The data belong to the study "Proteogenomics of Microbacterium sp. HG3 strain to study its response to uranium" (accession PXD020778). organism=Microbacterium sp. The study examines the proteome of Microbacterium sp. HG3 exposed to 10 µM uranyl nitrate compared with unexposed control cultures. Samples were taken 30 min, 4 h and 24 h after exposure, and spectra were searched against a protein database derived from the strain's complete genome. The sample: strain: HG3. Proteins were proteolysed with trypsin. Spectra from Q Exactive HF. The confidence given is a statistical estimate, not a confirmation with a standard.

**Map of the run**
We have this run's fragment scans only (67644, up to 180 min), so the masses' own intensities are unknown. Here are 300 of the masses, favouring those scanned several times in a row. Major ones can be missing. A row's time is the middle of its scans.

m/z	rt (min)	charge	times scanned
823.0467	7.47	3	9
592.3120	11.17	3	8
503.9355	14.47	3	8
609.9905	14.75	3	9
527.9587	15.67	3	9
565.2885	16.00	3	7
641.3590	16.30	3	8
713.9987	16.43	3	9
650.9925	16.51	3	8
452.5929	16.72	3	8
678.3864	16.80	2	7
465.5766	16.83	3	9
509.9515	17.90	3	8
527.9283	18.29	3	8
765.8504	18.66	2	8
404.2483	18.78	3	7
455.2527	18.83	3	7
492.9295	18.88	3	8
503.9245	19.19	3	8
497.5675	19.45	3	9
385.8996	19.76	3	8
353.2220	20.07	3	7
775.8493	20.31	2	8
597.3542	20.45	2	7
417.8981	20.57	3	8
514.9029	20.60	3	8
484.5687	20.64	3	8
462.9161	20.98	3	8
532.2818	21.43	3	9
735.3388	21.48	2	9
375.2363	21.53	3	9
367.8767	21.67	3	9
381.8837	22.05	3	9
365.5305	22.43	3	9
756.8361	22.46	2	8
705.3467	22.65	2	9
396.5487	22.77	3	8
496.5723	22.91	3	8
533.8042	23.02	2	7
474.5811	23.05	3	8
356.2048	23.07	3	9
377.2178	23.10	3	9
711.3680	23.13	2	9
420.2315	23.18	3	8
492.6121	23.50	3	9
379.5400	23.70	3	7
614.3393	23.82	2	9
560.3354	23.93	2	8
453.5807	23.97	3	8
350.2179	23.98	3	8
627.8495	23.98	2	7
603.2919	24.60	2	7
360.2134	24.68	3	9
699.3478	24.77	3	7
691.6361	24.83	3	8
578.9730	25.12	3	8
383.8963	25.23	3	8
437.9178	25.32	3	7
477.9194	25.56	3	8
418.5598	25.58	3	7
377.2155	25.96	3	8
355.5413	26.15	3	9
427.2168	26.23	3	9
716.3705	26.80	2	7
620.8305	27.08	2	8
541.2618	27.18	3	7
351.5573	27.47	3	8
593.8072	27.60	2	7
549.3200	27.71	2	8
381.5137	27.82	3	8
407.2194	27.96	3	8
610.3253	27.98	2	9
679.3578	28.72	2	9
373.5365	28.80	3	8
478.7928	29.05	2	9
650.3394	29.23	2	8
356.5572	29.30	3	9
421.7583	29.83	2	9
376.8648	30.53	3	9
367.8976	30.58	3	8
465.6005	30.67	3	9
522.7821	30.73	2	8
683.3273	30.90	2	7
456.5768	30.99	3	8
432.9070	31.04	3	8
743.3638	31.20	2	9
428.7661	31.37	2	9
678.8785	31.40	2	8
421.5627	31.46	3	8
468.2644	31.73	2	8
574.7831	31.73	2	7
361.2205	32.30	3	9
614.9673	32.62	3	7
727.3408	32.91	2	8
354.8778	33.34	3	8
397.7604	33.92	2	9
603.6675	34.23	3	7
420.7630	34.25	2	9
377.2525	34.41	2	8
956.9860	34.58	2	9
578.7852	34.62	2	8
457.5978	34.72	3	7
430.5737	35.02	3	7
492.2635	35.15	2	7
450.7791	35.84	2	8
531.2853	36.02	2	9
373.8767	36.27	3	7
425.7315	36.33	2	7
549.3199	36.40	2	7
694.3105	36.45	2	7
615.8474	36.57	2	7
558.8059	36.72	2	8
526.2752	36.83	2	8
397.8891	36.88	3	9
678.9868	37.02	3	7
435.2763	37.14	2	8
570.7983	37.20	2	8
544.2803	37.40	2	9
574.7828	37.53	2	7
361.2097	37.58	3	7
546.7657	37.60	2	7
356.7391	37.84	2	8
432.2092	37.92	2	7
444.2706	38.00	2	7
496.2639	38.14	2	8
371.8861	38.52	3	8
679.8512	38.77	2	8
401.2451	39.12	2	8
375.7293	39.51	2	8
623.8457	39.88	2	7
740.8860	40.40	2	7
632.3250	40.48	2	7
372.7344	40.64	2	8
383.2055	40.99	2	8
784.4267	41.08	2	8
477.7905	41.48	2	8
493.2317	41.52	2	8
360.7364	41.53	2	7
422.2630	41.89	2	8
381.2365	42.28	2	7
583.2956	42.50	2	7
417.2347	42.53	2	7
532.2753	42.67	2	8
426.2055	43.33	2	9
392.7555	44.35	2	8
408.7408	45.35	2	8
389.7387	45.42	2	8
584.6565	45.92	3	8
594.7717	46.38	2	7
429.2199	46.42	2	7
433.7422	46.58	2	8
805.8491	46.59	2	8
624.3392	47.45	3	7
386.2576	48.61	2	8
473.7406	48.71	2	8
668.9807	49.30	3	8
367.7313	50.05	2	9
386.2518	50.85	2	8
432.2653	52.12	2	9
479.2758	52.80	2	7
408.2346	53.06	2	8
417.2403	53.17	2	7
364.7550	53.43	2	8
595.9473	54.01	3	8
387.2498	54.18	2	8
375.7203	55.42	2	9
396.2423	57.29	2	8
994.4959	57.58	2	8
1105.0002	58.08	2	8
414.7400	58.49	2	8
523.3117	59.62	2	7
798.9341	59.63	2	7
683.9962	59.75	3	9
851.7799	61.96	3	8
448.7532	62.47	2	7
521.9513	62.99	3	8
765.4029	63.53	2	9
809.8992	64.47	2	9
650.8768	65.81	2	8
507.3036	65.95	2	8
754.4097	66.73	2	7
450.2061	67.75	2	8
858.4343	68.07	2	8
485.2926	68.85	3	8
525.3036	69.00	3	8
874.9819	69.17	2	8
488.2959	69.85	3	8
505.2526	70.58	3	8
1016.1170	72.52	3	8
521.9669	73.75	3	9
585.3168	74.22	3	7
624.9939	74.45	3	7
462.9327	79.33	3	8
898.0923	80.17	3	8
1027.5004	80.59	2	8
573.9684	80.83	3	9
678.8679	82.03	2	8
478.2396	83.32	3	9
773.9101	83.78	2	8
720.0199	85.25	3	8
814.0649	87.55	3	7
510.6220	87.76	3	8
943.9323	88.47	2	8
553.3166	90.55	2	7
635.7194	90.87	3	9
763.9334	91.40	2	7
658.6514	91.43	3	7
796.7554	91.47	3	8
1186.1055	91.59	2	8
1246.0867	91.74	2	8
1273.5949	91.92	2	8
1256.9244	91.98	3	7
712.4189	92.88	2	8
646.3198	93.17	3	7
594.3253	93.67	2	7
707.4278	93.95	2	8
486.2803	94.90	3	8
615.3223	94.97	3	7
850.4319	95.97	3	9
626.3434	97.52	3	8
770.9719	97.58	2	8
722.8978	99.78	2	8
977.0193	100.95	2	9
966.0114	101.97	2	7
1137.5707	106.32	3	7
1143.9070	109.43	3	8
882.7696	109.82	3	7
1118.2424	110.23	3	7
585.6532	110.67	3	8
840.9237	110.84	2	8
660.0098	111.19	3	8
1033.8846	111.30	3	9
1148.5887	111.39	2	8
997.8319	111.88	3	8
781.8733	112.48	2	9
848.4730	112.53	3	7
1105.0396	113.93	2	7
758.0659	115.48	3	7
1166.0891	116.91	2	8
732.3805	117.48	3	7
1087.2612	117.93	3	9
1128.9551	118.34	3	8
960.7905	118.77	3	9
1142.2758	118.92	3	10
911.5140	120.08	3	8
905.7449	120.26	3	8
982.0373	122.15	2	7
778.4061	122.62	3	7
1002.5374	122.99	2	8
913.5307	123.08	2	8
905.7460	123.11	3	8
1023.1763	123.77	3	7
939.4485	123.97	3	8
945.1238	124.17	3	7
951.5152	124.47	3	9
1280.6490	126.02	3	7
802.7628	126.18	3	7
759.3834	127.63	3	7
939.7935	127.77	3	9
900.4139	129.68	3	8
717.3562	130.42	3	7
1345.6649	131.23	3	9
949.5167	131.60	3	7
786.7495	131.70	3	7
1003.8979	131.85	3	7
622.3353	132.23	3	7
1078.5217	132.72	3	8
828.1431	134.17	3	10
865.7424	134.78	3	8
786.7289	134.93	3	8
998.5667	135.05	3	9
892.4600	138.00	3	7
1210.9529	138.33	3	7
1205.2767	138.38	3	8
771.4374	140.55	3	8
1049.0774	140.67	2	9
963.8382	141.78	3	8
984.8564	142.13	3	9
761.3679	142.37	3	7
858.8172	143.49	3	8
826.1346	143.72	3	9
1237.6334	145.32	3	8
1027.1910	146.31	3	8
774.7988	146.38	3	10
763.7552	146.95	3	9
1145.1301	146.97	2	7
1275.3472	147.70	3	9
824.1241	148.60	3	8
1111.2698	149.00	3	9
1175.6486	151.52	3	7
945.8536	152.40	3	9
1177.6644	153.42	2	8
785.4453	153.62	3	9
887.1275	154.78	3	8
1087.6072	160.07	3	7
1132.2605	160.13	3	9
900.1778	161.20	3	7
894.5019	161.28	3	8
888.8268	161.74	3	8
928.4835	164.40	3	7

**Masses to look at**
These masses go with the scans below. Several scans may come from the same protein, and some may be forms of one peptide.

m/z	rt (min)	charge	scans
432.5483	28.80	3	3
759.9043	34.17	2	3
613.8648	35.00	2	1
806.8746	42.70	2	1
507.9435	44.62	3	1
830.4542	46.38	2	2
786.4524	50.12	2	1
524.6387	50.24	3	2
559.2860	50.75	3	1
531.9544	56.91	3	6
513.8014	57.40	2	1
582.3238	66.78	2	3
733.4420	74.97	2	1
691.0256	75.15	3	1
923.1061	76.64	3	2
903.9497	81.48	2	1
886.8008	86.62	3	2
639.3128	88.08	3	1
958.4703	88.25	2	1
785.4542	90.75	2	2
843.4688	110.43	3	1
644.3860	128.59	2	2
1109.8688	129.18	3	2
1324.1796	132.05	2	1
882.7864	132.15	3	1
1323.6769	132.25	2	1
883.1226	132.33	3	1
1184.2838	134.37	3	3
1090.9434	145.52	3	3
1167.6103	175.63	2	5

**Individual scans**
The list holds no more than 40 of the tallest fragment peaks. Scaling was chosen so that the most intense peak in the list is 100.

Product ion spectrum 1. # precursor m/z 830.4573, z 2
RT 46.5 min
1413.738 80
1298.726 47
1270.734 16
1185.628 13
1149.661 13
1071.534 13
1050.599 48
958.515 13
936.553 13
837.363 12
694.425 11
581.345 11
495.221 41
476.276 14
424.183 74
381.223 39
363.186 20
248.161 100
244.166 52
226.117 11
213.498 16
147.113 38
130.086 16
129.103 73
Interpretation: QPSAGPVSEILTVHPK
Confidence: high, 90%
Labelled peaks: 147.11 y1 | 244.17 y2 | 381.22 y3 | 581.35 y5 | 694.43 y6 | 936.55 y8 | 226.12 b2 | 129.10 y1-H2O | 130.09 y1-NH3 | 424.18 b5-NH3

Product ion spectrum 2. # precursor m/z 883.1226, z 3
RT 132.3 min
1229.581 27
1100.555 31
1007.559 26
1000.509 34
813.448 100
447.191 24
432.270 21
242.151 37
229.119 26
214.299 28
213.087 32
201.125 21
Interpretation: GLAFAPYADLLWVETGEPDIELAR selected as M+1
Confidence: low, 55%
Labelled peaks: 813.45 y7 | 1100.56 y10 | 1229.58 y11 | 242.15 b3 | 201.13 internal-DL-CO | 213.09 internal-PD | 229.12 internal-DL | 447.19 internal-PYAD

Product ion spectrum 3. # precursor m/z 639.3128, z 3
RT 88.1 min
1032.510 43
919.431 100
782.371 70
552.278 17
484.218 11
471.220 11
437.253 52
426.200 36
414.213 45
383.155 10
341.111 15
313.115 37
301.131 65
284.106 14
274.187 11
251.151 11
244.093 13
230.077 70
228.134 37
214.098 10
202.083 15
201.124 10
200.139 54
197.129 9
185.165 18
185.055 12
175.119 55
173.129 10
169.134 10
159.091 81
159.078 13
Interpretation: GADNLWNLLHTEDYVR
Confidence: very high, 99%
Labelled peaks: 175.12 y1 | 274.19 y2 | 437.25 y3 | 552.28 y4 | 782.37 y6 | 919.43 y7 | 1032.51 y8 | 244.09 b3 | 471.22 b5 | 341.11 b4-NH3 | 200.14 internal-NL-CO | 202.08 internal-DN-CO | 228.13 internal-NL | 230.08 internal-DN | 251.15 internal-LH | 301.13 internal-WN | 414.21 internal-NLW | 159.09 imm(W)

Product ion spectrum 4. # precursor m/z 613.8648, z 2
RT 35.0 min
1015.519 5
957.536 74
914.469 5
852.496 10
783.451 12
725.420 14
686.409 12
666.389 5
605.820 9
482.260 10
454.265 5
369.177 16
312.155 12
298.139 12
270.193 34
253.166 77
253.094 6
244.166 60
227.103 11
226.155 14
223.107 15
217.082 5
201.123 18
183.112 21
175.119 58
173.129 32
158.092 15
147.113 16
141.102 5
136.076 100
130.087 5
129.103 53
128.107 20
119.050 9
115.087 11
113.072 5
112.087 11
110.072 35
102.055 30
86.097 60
Interpretation: IRPGIESVISR
Confidence: low, 45%
Other candidates: IRPGLESVISR - low, 45%
I/L variants: identical fragment masses.
Labelled peaks, taking the likeliest candidate: 175.12 y1 | 957.54 y9 | 270.19 b2 | 666.39 b6 | 852.50 b8 | 158.09 y1-NH3 | 253.17 b2-NH3 | 86.10 imm(L/I) | 102.06 imm(E) | 112.09 imm(R-NH3)

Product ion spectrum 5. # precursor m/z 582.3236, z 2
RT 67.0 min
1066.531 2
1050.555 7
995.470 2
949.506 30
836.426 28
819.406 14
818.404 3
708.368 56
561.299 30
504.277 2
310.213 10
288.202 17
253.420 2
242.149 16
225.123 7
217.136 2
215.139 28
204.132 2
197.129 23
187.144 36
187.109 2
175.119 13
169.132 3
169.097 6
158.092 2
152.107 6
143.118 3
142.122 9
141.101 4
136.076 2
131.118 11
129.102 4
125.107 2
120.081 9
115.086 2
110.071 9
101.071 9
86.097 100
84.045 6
Interpretation: LTLQFGSELR
Confidence: very high, 99%
Labelled peaks: 175.12 y1 | 288.20 y2 | 504.28 y4 | 561.30 y5 | 708.37 y6 | 836.43 y7 | 949.51 y8 | 1050.56 y9 | 215.14 b2 | 158.09 y1-NH3 | 819.41 y7-NH3 | 197.13 b2-H2O | 310.21 b3-H2O | 187.14 a2 | 242.15 internal-LQ | 84.05 imm(E-H2O) | 86.10 imm(L/I) | 101.07 imm(Q) | 120.08 imm(F)

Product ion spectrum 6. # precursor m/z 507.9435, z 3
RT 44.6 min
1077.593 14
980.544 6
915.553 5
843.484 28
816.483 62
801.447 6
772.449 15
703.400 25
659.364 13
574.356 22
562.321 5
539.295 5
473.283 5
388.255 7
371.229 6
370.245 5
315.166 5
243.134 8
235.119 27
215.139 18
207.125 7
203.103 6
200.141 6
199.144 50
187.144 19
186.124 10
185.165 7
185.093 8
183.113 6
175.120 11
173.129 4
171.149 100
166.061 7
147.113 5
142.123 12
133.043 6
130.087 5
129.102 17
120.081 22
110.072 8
Interpretation: ITTEPHALWQVAR
Confidence: very high, 99%
Labelled peaks: 175.12 y1 | 473.28 y4 | 659.36 y5 | 772.45 y6 | 843.48 y7 | 980.54 y8 | 1077.59 y9 | 539.30 y9++ | 215.14 b2 | 187.14 a2 | 110.07 imm(H)

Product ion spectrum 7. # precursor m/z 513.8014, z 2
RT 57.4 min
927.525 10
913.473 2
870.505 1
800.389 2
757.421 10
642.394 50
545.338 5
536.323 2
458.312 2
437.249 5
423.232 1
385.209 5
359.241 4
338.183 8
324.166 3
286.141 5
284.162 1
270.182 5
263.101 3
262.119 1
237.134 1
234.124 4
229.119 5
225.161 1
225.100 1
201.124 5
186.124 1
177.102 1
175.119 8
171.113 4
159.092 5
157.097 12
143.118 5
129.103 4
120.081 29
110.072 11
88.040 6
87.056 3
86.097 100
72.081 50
Interpretation: VGLDPSVLAR
Confidence: very high, 99%
Labelled peaks: 175.12 y1 | 359.24 y3 | 458.31 y4 | 545.34 y5 | 642.39 y6 | 757.42 y7 | 870.51 y8 | 927.53 y9 | 157.10 b2 | 270.18 b3 | 385.21 b4 | 129.10 a2 | 143.12 internal-GL-CO | 171.11 internal-GL | 201.12 internal-LD-CO | 229.12 internal-LD | 284.16 internal-PSV | 286.14 internal-GLD | 72.08 imm(V) | 86.10 imm(L/I) | 88.04 imm(D)

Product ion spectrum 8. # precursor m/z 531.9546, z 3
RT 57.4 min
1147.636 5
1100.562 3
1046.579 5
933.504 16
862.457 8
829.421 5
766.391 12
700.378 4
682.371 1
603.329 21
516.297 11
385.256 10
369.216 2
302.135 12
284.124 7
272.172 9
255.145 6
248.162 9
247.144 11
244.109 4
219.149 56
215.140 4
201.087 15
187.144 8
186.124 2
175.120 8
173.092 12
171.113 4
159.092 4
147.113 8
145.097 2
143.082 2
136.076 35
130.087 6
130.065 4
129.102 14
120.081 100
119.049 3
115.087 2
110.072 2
Interpretation: FVAETLATLRDETK
Confidence: very high, 99%
Labelled peaks: 147.11 y1 | 248.16 y2 | 862.46 y7 | 933.50 y8 | 1046.58 y9 | 1147.64 y10 | 247.14 b2 | 129.10 y1-H2O | 130.09 y1-NH3 | 219.15 a2 | 145.10 internal-AT-CO | 171.11 internal-VA | 173.09 internal-AT | 187.14 internal-TL-CO | 201.09 internal-AE | 215.14 internal-TL | 284.12 internal-AET-H2O | 302.14 internal-AET | 120.08 imm(F)
Further peaks fit a co-eluting peptide: GKGWVTAEYSMLPR [z=3] - 175.12 y1 | 186.12 b2 | 272.17 y2 | 385.26 y3 | 516.30 y4 | 603.33 y5 | 700.38 b7 | 766.39 y6 | 829.42 b8

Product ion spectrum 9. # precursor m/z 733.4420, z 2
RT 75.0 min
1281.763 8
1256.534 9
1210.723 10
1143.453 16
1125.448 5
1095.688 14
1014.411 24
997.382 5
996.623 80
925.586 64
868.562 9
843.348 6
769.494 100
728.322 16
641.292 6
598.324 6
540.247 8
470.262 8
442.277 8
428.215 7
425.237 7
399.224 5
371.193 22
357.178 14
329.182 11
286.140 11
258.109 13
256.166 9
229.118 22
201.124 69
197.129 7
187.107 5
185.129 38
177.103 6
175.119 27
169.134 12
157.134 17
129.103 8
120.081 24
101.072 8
Interpretation: LAADVAGVPTVIIAR
Confidence: very high, 99%
Labelled peaks: 175.12 y1 | 769.49 y7 | 868.56 y8 | 925.59 y9 | 996.62 y10 | 1095.69 y11 | 1210.72 y12 | 1281.76 y13 | 185.13 b2 | 256.17 b3 | 371.19 b4 | 470.26 b5 | 598.32 b7 | 157.13 a2 | 169.13 internal-VP-CO | 197.13 internal-VP | 201.12 internal-TV | 258.11 internal-AAD | 286.14 internal-ADV
Further peaks fit a co-eluting peptide: DIAGGPVGFQIEGNDSTSYDR [z=3] - 229.12 b2 | 357.18 b4 | 540.25 y4 | 641.29 y5 | 728.32 y6 | 843.35 y7 | 1014.41 y9 | 1143.45 y10 | 1256.53 y11

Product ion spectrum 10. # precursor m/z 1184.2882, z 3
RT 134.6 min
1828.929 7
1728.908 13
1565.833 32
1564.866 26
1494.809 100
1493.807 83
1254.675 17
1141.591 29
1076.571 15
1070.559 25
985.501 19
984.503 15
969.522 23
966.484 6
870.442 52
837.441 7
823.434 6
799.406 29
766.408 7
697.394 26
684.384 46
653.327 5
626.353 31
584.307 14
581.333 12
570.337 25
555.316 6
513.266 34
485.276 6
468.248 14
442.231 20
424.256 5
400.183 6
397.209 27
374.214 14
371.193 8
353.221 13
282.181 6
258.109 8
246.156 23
Interpretation: AALDAALASAEPALDALSATYAPAALATVADNPVQAR
Confidence: very high, 98%
Labelled peaks: 246.16 y2 | 374.21 y3 | 570.34 y5 | 684.38 y6 | 799.41 y7 | 870.44 y8 | 969.52 y9 | 1070.56 y10 | 1141.59 y11 | 1254.68 y12 | 1493.81 y15 | 1564.87 y16 | 1828.93 y18 | 371.19 b4 | 442.23 b5 | 513.27 b6 | 626.35 b7 | 697.39 b8 | 984.50 b11 | 985.50 y20-NH3++ | 766.41 b9-H2O | 837.44 b10-H2O | 966.48 b11-H2O | 258.11 internal-DAA | 282.18 internal-PAL | 353.22 internal-PAAL | 397.21 internal-PALD | 400.18 internal-VADN | 424.26 internal-PAALA | 468.25 internal-PALDA | 581.33 internal-PALDAL | 1494.81 y15 iso1

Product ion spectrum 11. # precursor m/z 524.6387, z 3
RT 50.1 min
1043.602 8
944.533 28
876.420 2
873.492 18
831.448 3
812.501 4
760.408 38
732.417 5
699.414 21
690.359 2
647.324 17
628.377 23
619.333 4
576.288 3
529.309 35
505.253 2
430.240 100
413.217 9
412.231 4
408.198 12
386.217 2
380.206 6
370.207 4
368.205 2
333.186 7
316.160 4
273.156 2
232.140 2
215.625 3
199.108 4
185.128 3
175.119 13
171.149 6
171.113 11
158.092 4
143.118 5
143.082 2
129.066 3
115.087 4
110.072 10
Interpretation: AAAGHPAALLAVVPTGR
Confidence: very high, 99%
Labelled peaks: 175.12 y1 | 232.14 y2 | 333.19 y3 | 430.24 y4 | 215.63 y4++ | 529.31 y5 | 628.38 y6 | 699.41 y7 | 812.50 y8 | 143.08 b2 | 408.20 b5 | 505.25 b6 | 576.29 b7 | 647.32 b8 | 760.41 b9 | 873.49 b10 | 944.53 b11 | 1043.60 b12 | 158.09 y1-NH3 | 316.16 y3-NH3 | 412.23 y4-H2O | 413.22 y4-NH3 | 115.09 a2 | 380.21 a5 | 619.33 a8 | 732.42 a9 | 129.07 internal-AG | 143.12 internal-AV-CO | 171.11 internal-AV | 185.13 internal-AL | 199.11 internal-PT | 110.07 imm(H)

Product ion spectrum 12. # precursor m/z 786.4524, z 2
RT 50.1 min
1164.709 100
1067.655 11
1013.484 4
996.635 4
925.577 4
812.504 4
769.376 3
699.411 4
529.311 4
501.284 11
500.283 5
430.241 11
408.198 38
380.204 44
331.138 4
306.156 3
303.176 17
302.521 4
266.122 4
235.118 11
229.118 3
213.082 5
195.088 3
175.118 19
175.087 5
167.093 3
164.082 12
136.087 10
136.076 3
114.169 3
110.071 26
Same neutral mass as scan 11, at another charge and at about the same time. Recurring here: that scan's b5, y1, y4, y5, y7 and y8.
Interpretation: AAAGHPAALLAVVPTGR
Confidence: very high, 99%
Labelled peaks: 175.12 y1 | 430.24 y4 | 529.31 y5 | 699.41 y7 | 812.50 y8 | 925.58 y9 | 996.64 y10 | 1067.66 y11 | 1164.71 y12 | 408.20 b5 | 380.20 a5 | 167.09 internal-GH-CO | 195.09 internal-GH | 235.12 internal-HP | 266.12 internal-AGH | 306.16 internal-HPA | 110.07 imm(H)

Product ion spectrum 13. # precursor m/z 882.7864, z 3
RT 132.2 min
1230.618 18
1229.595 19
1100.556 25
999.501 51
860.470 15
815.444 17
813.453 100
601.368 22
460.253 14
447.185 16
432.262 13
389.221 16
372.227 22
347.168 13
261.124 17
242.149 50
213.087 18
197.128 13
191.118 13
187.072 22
Interpretation: GLAFAPYADLLWVETGEPDIELAR
Confidence: low, 60%
Other candidates: GLAFAPYADLIWVETGEPDIELAR - very low, 30%
I/L variants: identical fragment masses.
Labelled peaks, taking the likeliest candidate: 601.37 y5 | 813.45 y7 | 999.50 y9 | 1100.56 y10 | 1229.60 y11 | 242.15 b3 | 389.22 b4 | 460.25 b5 | 432.26 a5 | 187.07 internal-AD | 213.09 internal-PD | 261.12 internal-PY | 447.19 internal-PYAD

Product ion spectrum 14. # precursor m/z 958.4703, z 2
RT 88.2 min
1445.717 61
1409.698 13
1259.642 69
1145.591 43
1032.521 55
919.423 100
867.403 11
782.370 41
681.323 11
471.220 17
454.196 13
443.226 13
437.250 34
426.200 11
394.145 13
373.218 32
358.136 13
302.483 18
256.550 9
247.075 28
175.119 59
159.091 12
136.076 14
Same neutral mass as scan 3, in a different charge state and at about the same time. Shared peaks include that scan's b5, y1, y3, y6, y7 and y8.
Interpretation: GADNLWNLLHTEDYVR
Confidence: very high, 99%
Labelled peaks: 175.12 y1 | 437.25 y3 | 681.32 y5 | 782.37 y6 | 919.42 y7 | 1032.52 y8 | 1145.59 y9 | 1259.64 y10 | 1445.72 y11 | 358.14 b4 | 471.22 b5 | 454.20 b5-NH3 | 867.40 b8-NH3 | 443.23 a5 | 136.08 imm(Y) | 159.09 imm(W)

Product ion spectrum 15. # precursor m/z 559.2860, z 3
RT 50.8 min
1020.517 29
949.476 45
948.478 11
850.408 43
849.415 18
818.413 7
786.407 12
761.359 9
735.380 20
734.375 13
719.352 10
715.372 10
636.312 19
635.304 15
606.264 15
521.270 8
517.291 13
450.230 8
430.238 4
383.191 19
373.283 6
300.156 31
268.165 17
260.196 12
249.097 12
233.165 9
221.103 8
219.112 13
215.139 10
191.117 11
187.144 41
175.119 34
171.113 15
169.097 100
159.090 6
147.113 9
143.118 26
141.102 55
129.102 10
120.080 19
Interpretation: TLNTRETVEDWVGR
Confidence: high, 90%
Labelled peaks: 175.12 y1 | 517.29 y4 | 761.36 y6 | 215.14 b2 | 715.37 b6 | 187.14 a2 | 159.09 imm(W)

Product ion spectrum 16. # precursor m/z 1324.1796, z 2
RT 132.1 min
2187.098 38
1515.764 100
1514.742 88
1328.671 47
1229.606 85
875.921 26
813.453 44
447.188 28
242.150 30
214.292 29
Interpretation: GLAFAPYADLLWVETGEPDIELAR selected as M+1
Confidence: high, 85%
Labelled peaks: 813.45 y7 | 1229.61 y11 | 1328.67 y12 | 1514.74 y13 | 2187.10 y19 | 242.15 b3 | 447.19 internal-PYAD

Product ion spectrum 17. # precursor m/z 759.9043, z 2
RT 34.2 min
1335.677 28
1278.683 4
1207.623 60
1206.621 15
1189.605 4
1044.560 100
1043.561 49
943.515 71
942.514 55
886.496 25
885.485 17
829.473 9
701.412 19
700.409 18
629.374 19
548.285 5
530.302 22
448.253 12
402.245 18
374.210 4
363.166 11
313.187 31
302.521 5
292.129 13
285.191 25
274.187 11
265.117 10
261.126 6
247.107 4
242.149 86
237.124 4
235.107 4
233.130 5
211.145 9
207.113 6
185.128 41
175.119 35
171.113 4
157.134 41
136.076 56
Interpretation: ALGAYTGGQAVQQVR
Confidence: very high, 99%
Labelled peaks: 175.12 y1 | 274.19 y2 | 402.25 y3 | 530.30 y4 | 629.37 y5 | 700.41 y6 | 885.49 y8 | 942.51 y9 | 1043.56 y10 | 1206.62 y11 | 185.13 b2 | 242.15 b3 | 313.19 b4 | 1189.61 y11-NH3 | 157.13 a2 | 285.19 a4 | 171.11 internal-LG | 207.11 internal-AY-CO | 235.11 internal-AY | 237.12 internal-YT-CO | 247.11 internal-YT-H2O | 265.12 internal-YT | 292.13 internal-GAY | 136.08 imm(Y)

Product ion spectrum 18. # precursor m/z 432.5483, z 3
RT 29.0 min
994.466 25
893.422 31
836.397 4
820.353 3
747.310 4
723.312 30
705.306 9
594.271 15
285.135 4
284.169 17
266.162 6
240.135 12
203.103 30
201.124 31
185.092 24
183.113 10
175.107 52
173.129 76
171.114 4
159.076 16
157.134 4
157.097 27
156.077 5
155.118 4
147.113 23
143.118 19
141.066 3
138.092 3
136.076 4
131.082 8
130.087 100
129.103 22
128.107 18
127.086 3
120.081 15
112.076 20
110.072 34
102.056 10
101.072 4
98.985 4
Interpretation: MAVTSEATTAWK
Confidence: low, 45%
Labelled peaks: 147.11 y1 | 893.42 y8 | 994.47 y9 | 129.10 y1-H2O | 130.09 y1-NH3 | 102.06 imm(E)

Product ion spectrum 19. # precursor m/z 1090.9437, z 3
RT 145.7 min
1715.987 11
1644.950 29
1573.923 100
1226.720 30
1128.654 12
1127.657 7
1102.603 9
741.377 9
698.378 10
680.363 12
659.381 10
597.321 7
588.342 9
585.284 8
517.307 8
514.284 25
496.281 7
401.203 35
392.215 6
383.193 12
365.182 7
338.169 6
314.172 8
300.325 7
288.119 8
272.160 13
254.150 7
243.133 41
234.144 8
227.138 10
Interpretation: SALELTTVADLEAAGLAAPHIVQNILAASALAR
Confidence: high, 90%
Labelled peaks: 517.31 y5 | 588.34 y6 | 659.38 y7 | 1127.66 y11 | 1226.72 y12 | 1573.92 y15 | 1644.95 y16 | 1715.99 y17 | 272.16 b3 | 401.20 b4 | 514.28 b5 | 254.15 b3-H2O | 383.19 b4-H2O | 496.28 b5-H2O | 597.32 b6-H2O | 698.38 b7-H2O | 243.13 internal-LE | 314.17 internal-ALE

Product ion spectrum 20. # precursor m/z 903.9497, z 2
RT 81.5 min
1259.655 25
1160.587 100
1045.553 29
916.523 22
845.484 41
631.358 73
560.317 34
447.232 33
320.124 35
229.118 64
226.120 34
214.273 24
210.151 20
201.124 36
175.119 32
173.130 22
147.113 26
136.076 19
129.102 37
Interpretation: VEFGDVDEATLAITNGR
Confidence: very high, 99%
Labelled peaks: 175.12 y1 | 447.23 y4 | 560.32 y5 | 631.36 y6 | 845.48 y8 | 916.52 y9 | 1045.55 y10 | 1160.59 y11 | 1259.66 y12 | 229.12 b2 | 201.12 a2 | 320.12 internal-FGD

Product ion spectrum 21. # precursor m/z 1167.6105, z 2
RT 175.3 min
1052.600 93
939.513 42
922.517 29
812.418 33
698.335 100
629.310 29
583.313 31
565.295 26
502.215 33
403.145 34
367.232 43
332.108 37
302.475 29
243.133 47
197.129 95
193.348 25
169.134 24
Interpretation: unidentified

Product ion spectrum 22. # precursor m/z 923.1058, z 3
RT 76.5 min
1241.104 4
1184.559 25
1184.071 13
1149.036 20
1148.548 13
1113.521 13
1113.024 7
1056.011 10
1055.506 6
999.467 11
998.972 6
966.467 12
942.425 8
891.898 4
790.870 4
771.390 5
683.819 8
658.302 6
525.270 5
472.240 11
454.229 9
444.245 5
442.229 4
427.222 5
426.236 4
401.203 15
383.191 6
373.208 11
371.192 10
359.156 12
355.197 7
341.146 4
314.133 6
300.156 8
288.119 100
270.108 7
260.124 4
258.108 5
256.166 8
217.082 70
Interpretation: TDALAADLLTSDVDERDQQFTTGER
Confidence: very high, 99%
Labelled peaks: 966.47 y8 | 683.82 y11++ | 790.87 y13++ | 891.90 y15++ | 942.43 y16++ | 998.97 y17++ | 1055.51 y18++ | 1113.02 y19++ | 1148.55 y20++ | 1184.07 y21++ | 217.08 b2 | 288.12 b3 | 401.20 b4 | 472.24 b5 | 658.30 b7 | 771.39 b8 | 270.11 b3-H2O | 383.19 b4-H2O | 454.23 b5-H2O | 525.27 b6-H2O | 260.12 a3 | 373.21 a4 | 444.25 a5 | 256.17 internal-ALA | 258.11 internal-AAD | 300.16 internal-DAL | 371.19 internal-DALA | 999.47 y17++ iso1 | 1056.01 y18++ iso1 | 1113.52 y19++ iso1

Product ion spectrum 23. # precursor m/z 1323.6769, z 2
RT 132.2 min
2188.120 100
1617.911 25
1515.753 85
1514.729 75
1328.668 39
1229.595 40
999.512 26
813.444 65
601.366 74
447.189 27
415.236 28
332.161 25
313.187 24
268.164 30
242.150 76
Interpretation: GLAFAPYADLLWVETGEPDIELAR
Confidence: low, 60%
Other candidates: GLAFAPYADLIWVETGEPDIELAR - very low, 25%
I/L variants: identical fragment masses.
Labelled peaks, taking the likeliest candidate: 601.37 y5 | 813.44 y7 | 999.51 y9 | 1229.60 y11 | 1328.67 y12 | 1514.73 y13 | 242.15 b3 | 332.16 internal-APY | 447.19 internal-PYAD

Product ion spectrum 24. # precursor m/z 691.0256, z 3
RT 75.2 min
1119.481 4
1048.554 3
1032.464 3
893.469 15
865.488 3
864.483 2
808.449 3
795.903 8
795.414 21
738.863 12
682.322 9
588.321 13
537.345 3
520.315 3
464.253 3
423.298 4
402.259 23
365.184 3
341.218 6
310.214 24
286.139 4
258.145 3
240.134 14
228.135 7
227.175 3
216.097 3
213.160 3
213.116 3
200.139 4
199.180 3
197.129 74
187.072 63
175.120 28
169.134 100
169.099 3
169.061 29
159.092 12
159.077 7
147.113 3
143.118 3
Interpretation: EGVPVIINLSQMSDADARR
Confidence: high, 90%
Labelled peaks: 175.12 y1 | 402.26 y3 | 588.32 y5 | 682.32 y12++ | 738.86 y13++ | 795.41 y14++ | 893.47 y16++ | 187.07 b2 | 286.14 b3 | 1032.46 y9-NH3 | 1119.48 y10-NH3 | 169.06 b2-H2O | 365.18 b4-H2O | 464.25 b5-H2O | 159.08 a2 | 258.15 a3 | 169.13 internal-VP-CO | 197.13 internal-VP | 199.18 internal-II-CO | 200.14 internal-IN-CO | 213.16 internal-VI | 216.10 internal-SQ | 227.18 internal-II | 228.14 internal-IN | 310.21 internal-PVI | 341.22 internal-IIN | 423.30 internal-PVII

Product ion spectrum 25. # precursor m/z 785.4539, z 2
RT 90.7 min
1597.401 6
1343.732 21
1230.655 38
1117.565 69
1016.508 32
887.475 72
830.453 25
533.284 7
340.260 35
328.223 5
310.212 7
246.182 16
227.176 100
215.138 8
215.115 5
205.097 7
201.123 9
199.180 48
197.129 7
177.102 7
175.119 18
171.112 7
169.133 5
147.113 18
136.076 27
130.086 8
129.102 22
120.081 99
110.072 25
Interpretation: LLILTEGPTVWTAR
Confidence: very high, 99%
Labelled peaks: 175.12 y1 | 533.28 y4 | 830.45 y7 | 887.48 y8 | 1016.51 y9 | 1117.57 y10 | 1230.66 y11 | 1343.73 y12 | 227.18 b2 | 340.26 b3 | 199.18 a2 | 197.13 internal-LT-H2O | 201.12 internal-TV | 215.14 internal-LT | 310.21 internal-ILT-H2O | 328.22 internal-ILT

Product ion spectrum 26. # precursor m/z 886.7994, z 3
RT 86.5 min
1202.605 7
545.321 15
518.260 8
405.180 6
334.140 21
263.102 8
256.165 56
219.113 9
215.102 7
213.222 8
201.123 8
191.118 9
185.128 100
Interpretation: LAAFDLEAEAENLRLQISEGKGQR
Confidence: low, 60%
Labelled peaks: 545.32 y5 | 185.13 b2 | 256.17 b3 | 518.26 b5 | 191.12 internal-AF-CO | 201.12 internal-IS | 219.11 internal-AF | 263.10 internal-FD | 334.14 internal-AFD | 405.18 internal-AAFD

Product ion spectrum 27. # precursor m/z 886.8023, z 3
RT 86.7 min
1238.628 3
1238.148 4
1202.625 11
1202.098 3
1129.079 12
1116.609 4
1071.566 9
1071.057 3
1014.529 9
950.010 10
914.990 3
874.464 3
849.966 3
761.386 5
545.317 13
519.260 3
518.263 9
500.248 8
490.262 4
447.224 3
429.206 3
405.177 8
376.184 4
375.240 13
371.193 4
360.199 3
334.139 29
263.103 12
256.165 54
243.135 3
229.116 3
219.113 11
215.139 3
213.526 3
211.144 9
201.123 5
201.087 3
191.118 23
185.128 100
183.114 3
Interpretation: LAAFDLEAEAENLRLQISEGKGQR
Confidence: high, 90%
Labelled peaks: 360.20 y3 | 545.32 y5 | 761.39 y7 | 874.46 y8 | 849.97 y15++ | 950.01 y17++ | 1014.53 y18++ | 1071.06 y19++ | 1202.10 y21++ | 185.13 b2 | 256.17 b3 | 518.26 b5 | 500.25 b5-H2O | 490.26 a5 | 183.11 internal-IS-H2O | 191.12 internal-AF-CO | 201.09 internal-EA | 201.12 internal-IS | 215.14 internal-LE-CO | 219.11 internal-AF | 229.12 internal-DL | 243.14 internal-LE | 263.10 internal-FD | 334.14 internal-AFD | 376.18 internal-FDL | 405.18 internal-AAFD | 447.22 internal-AFDL

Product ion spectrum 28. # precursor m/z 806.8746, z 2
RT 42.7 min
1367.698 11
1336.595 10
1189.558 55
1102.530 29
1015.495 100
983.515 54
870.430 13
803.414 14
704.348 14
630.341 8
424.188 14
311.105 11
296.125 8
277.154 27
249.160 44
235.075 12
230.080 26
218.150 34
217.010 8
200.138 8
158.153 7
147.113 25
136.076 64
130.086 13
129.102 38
Interpretation: IYM(+15.99)SSPDVGELEEK
Confidence: very high, 99%
Labelled peaks: 147.11 y1 | 704.35 y6 | 803.41 y7 | 1015.50 y9 | 1102.53 y10 | 1189.56 y11 | 1336.60 y12 | 277.15 b2 | 424.19 b3 | 129.10 y1-H2O | 130.09 y1-NH3 | 249.16 a2 | 235.08 internal-M(+15.99)S | 311.11 internal-YM(+15.99) | 136.08 imm(Y)

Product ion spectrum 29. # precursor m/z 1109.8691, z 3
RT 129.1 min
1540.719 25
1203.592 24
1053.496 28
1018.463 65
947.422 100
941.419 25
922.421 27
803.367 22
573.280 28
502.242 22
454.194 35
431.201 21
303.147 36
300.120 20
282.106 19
Interpretation: EAGTGYFDVISTALNPDSATLALAGSTEAAQFH selected as M+2
Confidence: moderate, 70%
Other candidates: EAGTGYFDVISTALN(+0.98)PDSATLALAGSTEAAQFH selected as M+1 - very low, 20%
Deamidation and a 13C precursor both add about 1 Da.
Labelled peaks, taking the likeliest candidate: 303.15 y2 | 431.20 y3 | 502.24 y4 | 573.28 y5 | 803.37 y7 | 947.42 y9 | 1018.46 y10 | 1053.50 b10 | 300.12 internal-PDS

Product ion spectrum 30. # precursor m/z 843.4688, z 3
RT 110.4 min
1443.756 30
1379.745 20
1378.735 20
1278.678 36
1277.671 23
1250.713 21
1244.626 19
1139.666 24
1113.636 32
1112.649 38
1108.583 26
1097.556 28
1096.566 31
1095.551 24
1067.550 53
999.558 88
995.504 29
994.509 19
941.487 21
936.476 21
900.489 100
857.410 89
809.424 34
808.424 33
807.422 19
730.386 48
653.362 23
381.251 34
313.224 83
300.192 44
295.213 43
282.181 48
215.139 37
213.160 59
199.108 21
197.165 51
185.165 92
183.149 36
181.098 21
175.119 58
Interpretation: KALPDGAPADLVEHLVGIGEAVAAGR selected as M+2
Confidence: high, 90%
Labelled peaks: 175.12 y1 | 730.39 y8 | 900.49 y10 | 999.56 y11 | 1112.65 y12 | 1378.74 y14 | 313.22 b3 | 653.36 b7 | 936.48 b10 | 1277.67 b13 | 295.21 b3-H2O | 282.18 internal-ALP | 1278.68 b13 iso1 | 1379.75 y14 iso1

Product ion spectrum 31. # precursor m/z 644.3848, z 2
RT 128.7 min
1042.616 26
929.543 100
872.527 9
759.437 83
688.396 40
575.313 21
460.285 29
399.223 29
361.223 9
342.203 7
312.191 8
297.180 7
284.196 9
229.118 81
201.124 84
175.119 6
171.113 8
Interpretation: TLPSFRRALAR
Confidence: very high, 99%
Labelled peaks: 175.12 y1 | 312.19 b3 | 399.22 b4 | 1042.62 b9 | 872.53 y7-NH3 | 284.20 a3

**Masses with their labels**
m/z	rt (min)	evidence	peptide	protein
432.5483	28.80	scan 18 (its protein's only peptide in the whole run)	MAVTSEATTAWK (only a guess)	Peroxiredoxin (A0A2T7WXK6), if the peptide is right (rests on one peptide)
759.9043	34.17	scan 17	ALGAYTGGQAVQQVR	aceA
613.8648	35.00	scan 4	IRPGIESVISR (I or L uncertain)	aceA
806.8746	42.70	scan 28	IYM(+15.99)SSPDVGELEEK	-
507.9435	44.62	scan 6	ITTEPHALWQVAR	-
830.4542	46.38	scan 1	QPSAGPVSEILTVHPK	a variant or close relative of sepF
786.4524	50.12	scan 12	AAAGHPAALLAVVPTGR	-
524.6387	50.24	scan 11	AAAGHPAALLAVVPTGR	-
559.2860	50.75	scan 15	TLNTRETVEDWVGR	-
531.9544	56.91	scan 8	FVAETLATLRDETK	Methionine aminopeptidase (A0A4Y4B6L1)
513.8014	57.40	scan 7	VGLDPSVLAR	-
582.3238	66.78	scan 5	LTLQFGSELR	-
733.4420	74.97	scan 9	LAADVAGVPTVIIAR	aceA
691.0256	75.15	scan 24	EGVPVIINLSQMSDADARR	sepF
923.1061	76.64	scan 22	TDALAADLLTSDVDERDQQFTTGER	aceA
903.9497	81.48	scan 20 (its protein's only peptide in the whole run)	VEFGDVDEATLAITNGR	Uncharacterized protein (A0ACD4B6R4) (rests on one peptide)
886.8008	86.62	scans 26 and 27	LAAFDLEAEAENLRLQISEGKGQR	-
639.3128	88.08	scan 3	GADNLWNLLHTEDYVR	aceA
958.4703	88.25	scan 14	GADNLWNLLHTEDYVR	aceA
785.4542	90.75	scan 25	LLILTEGPTVWTAR	-
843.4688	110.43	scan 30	KALPDGAPADLVEHLVGIGEAVAAGR selected as M+2	-
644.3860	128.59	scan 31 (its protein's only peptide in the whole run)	TLPSFRRALAR	VWFA domain-containing protein (A0A4Y4B3D6) (rests on one peptide)
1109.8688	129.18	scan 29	EAGTGYFDVISTALNPDSATLALAGSTEAAQFH selected as M+2 (uncertain)	aceA
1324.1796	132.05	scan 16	GLAFAPYADLLWVETGEPDIELAR selected as M+1	aceA
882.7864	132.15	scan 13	GLAFAPYADLLWVETGEPDIELAR (I or L uncertain)	aceA
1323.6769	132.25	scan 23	GLAFAPYADLLWVETGEPDIELAR (I or L uncertain)	aceA
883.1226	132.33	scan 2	GLAFAPYADLLWVETGEPDIELAR selected as M+1 (uncertain)	aceA, if the peptide is right
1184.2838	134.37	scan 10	AALDAALASAEPALDALSATYAPAALATVADNPVQAR	-
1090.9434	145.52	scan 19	SALELTTVADLEAAGLAAPHIVQNILAASALAR	-
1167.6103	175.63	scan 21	unassigned	-

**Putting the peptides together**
- Scans 1 and 24: 2 peptides of Cell division protein SepF (sepF, A0ACD4BAF6, Microbacterium maritypicum) or of its close relatives.
- Scans 3, 4, 9, 13, 14, 16, 17, 22, 23 and 29: 7 peptides of Isocitrate lyase (aceA, A0AAD3X355, Microbacterium maritypicum). These scans cover residues 66-96, 227-266, 274-308 and 409-441 of its 441 residues. Scan 2 may belong here too.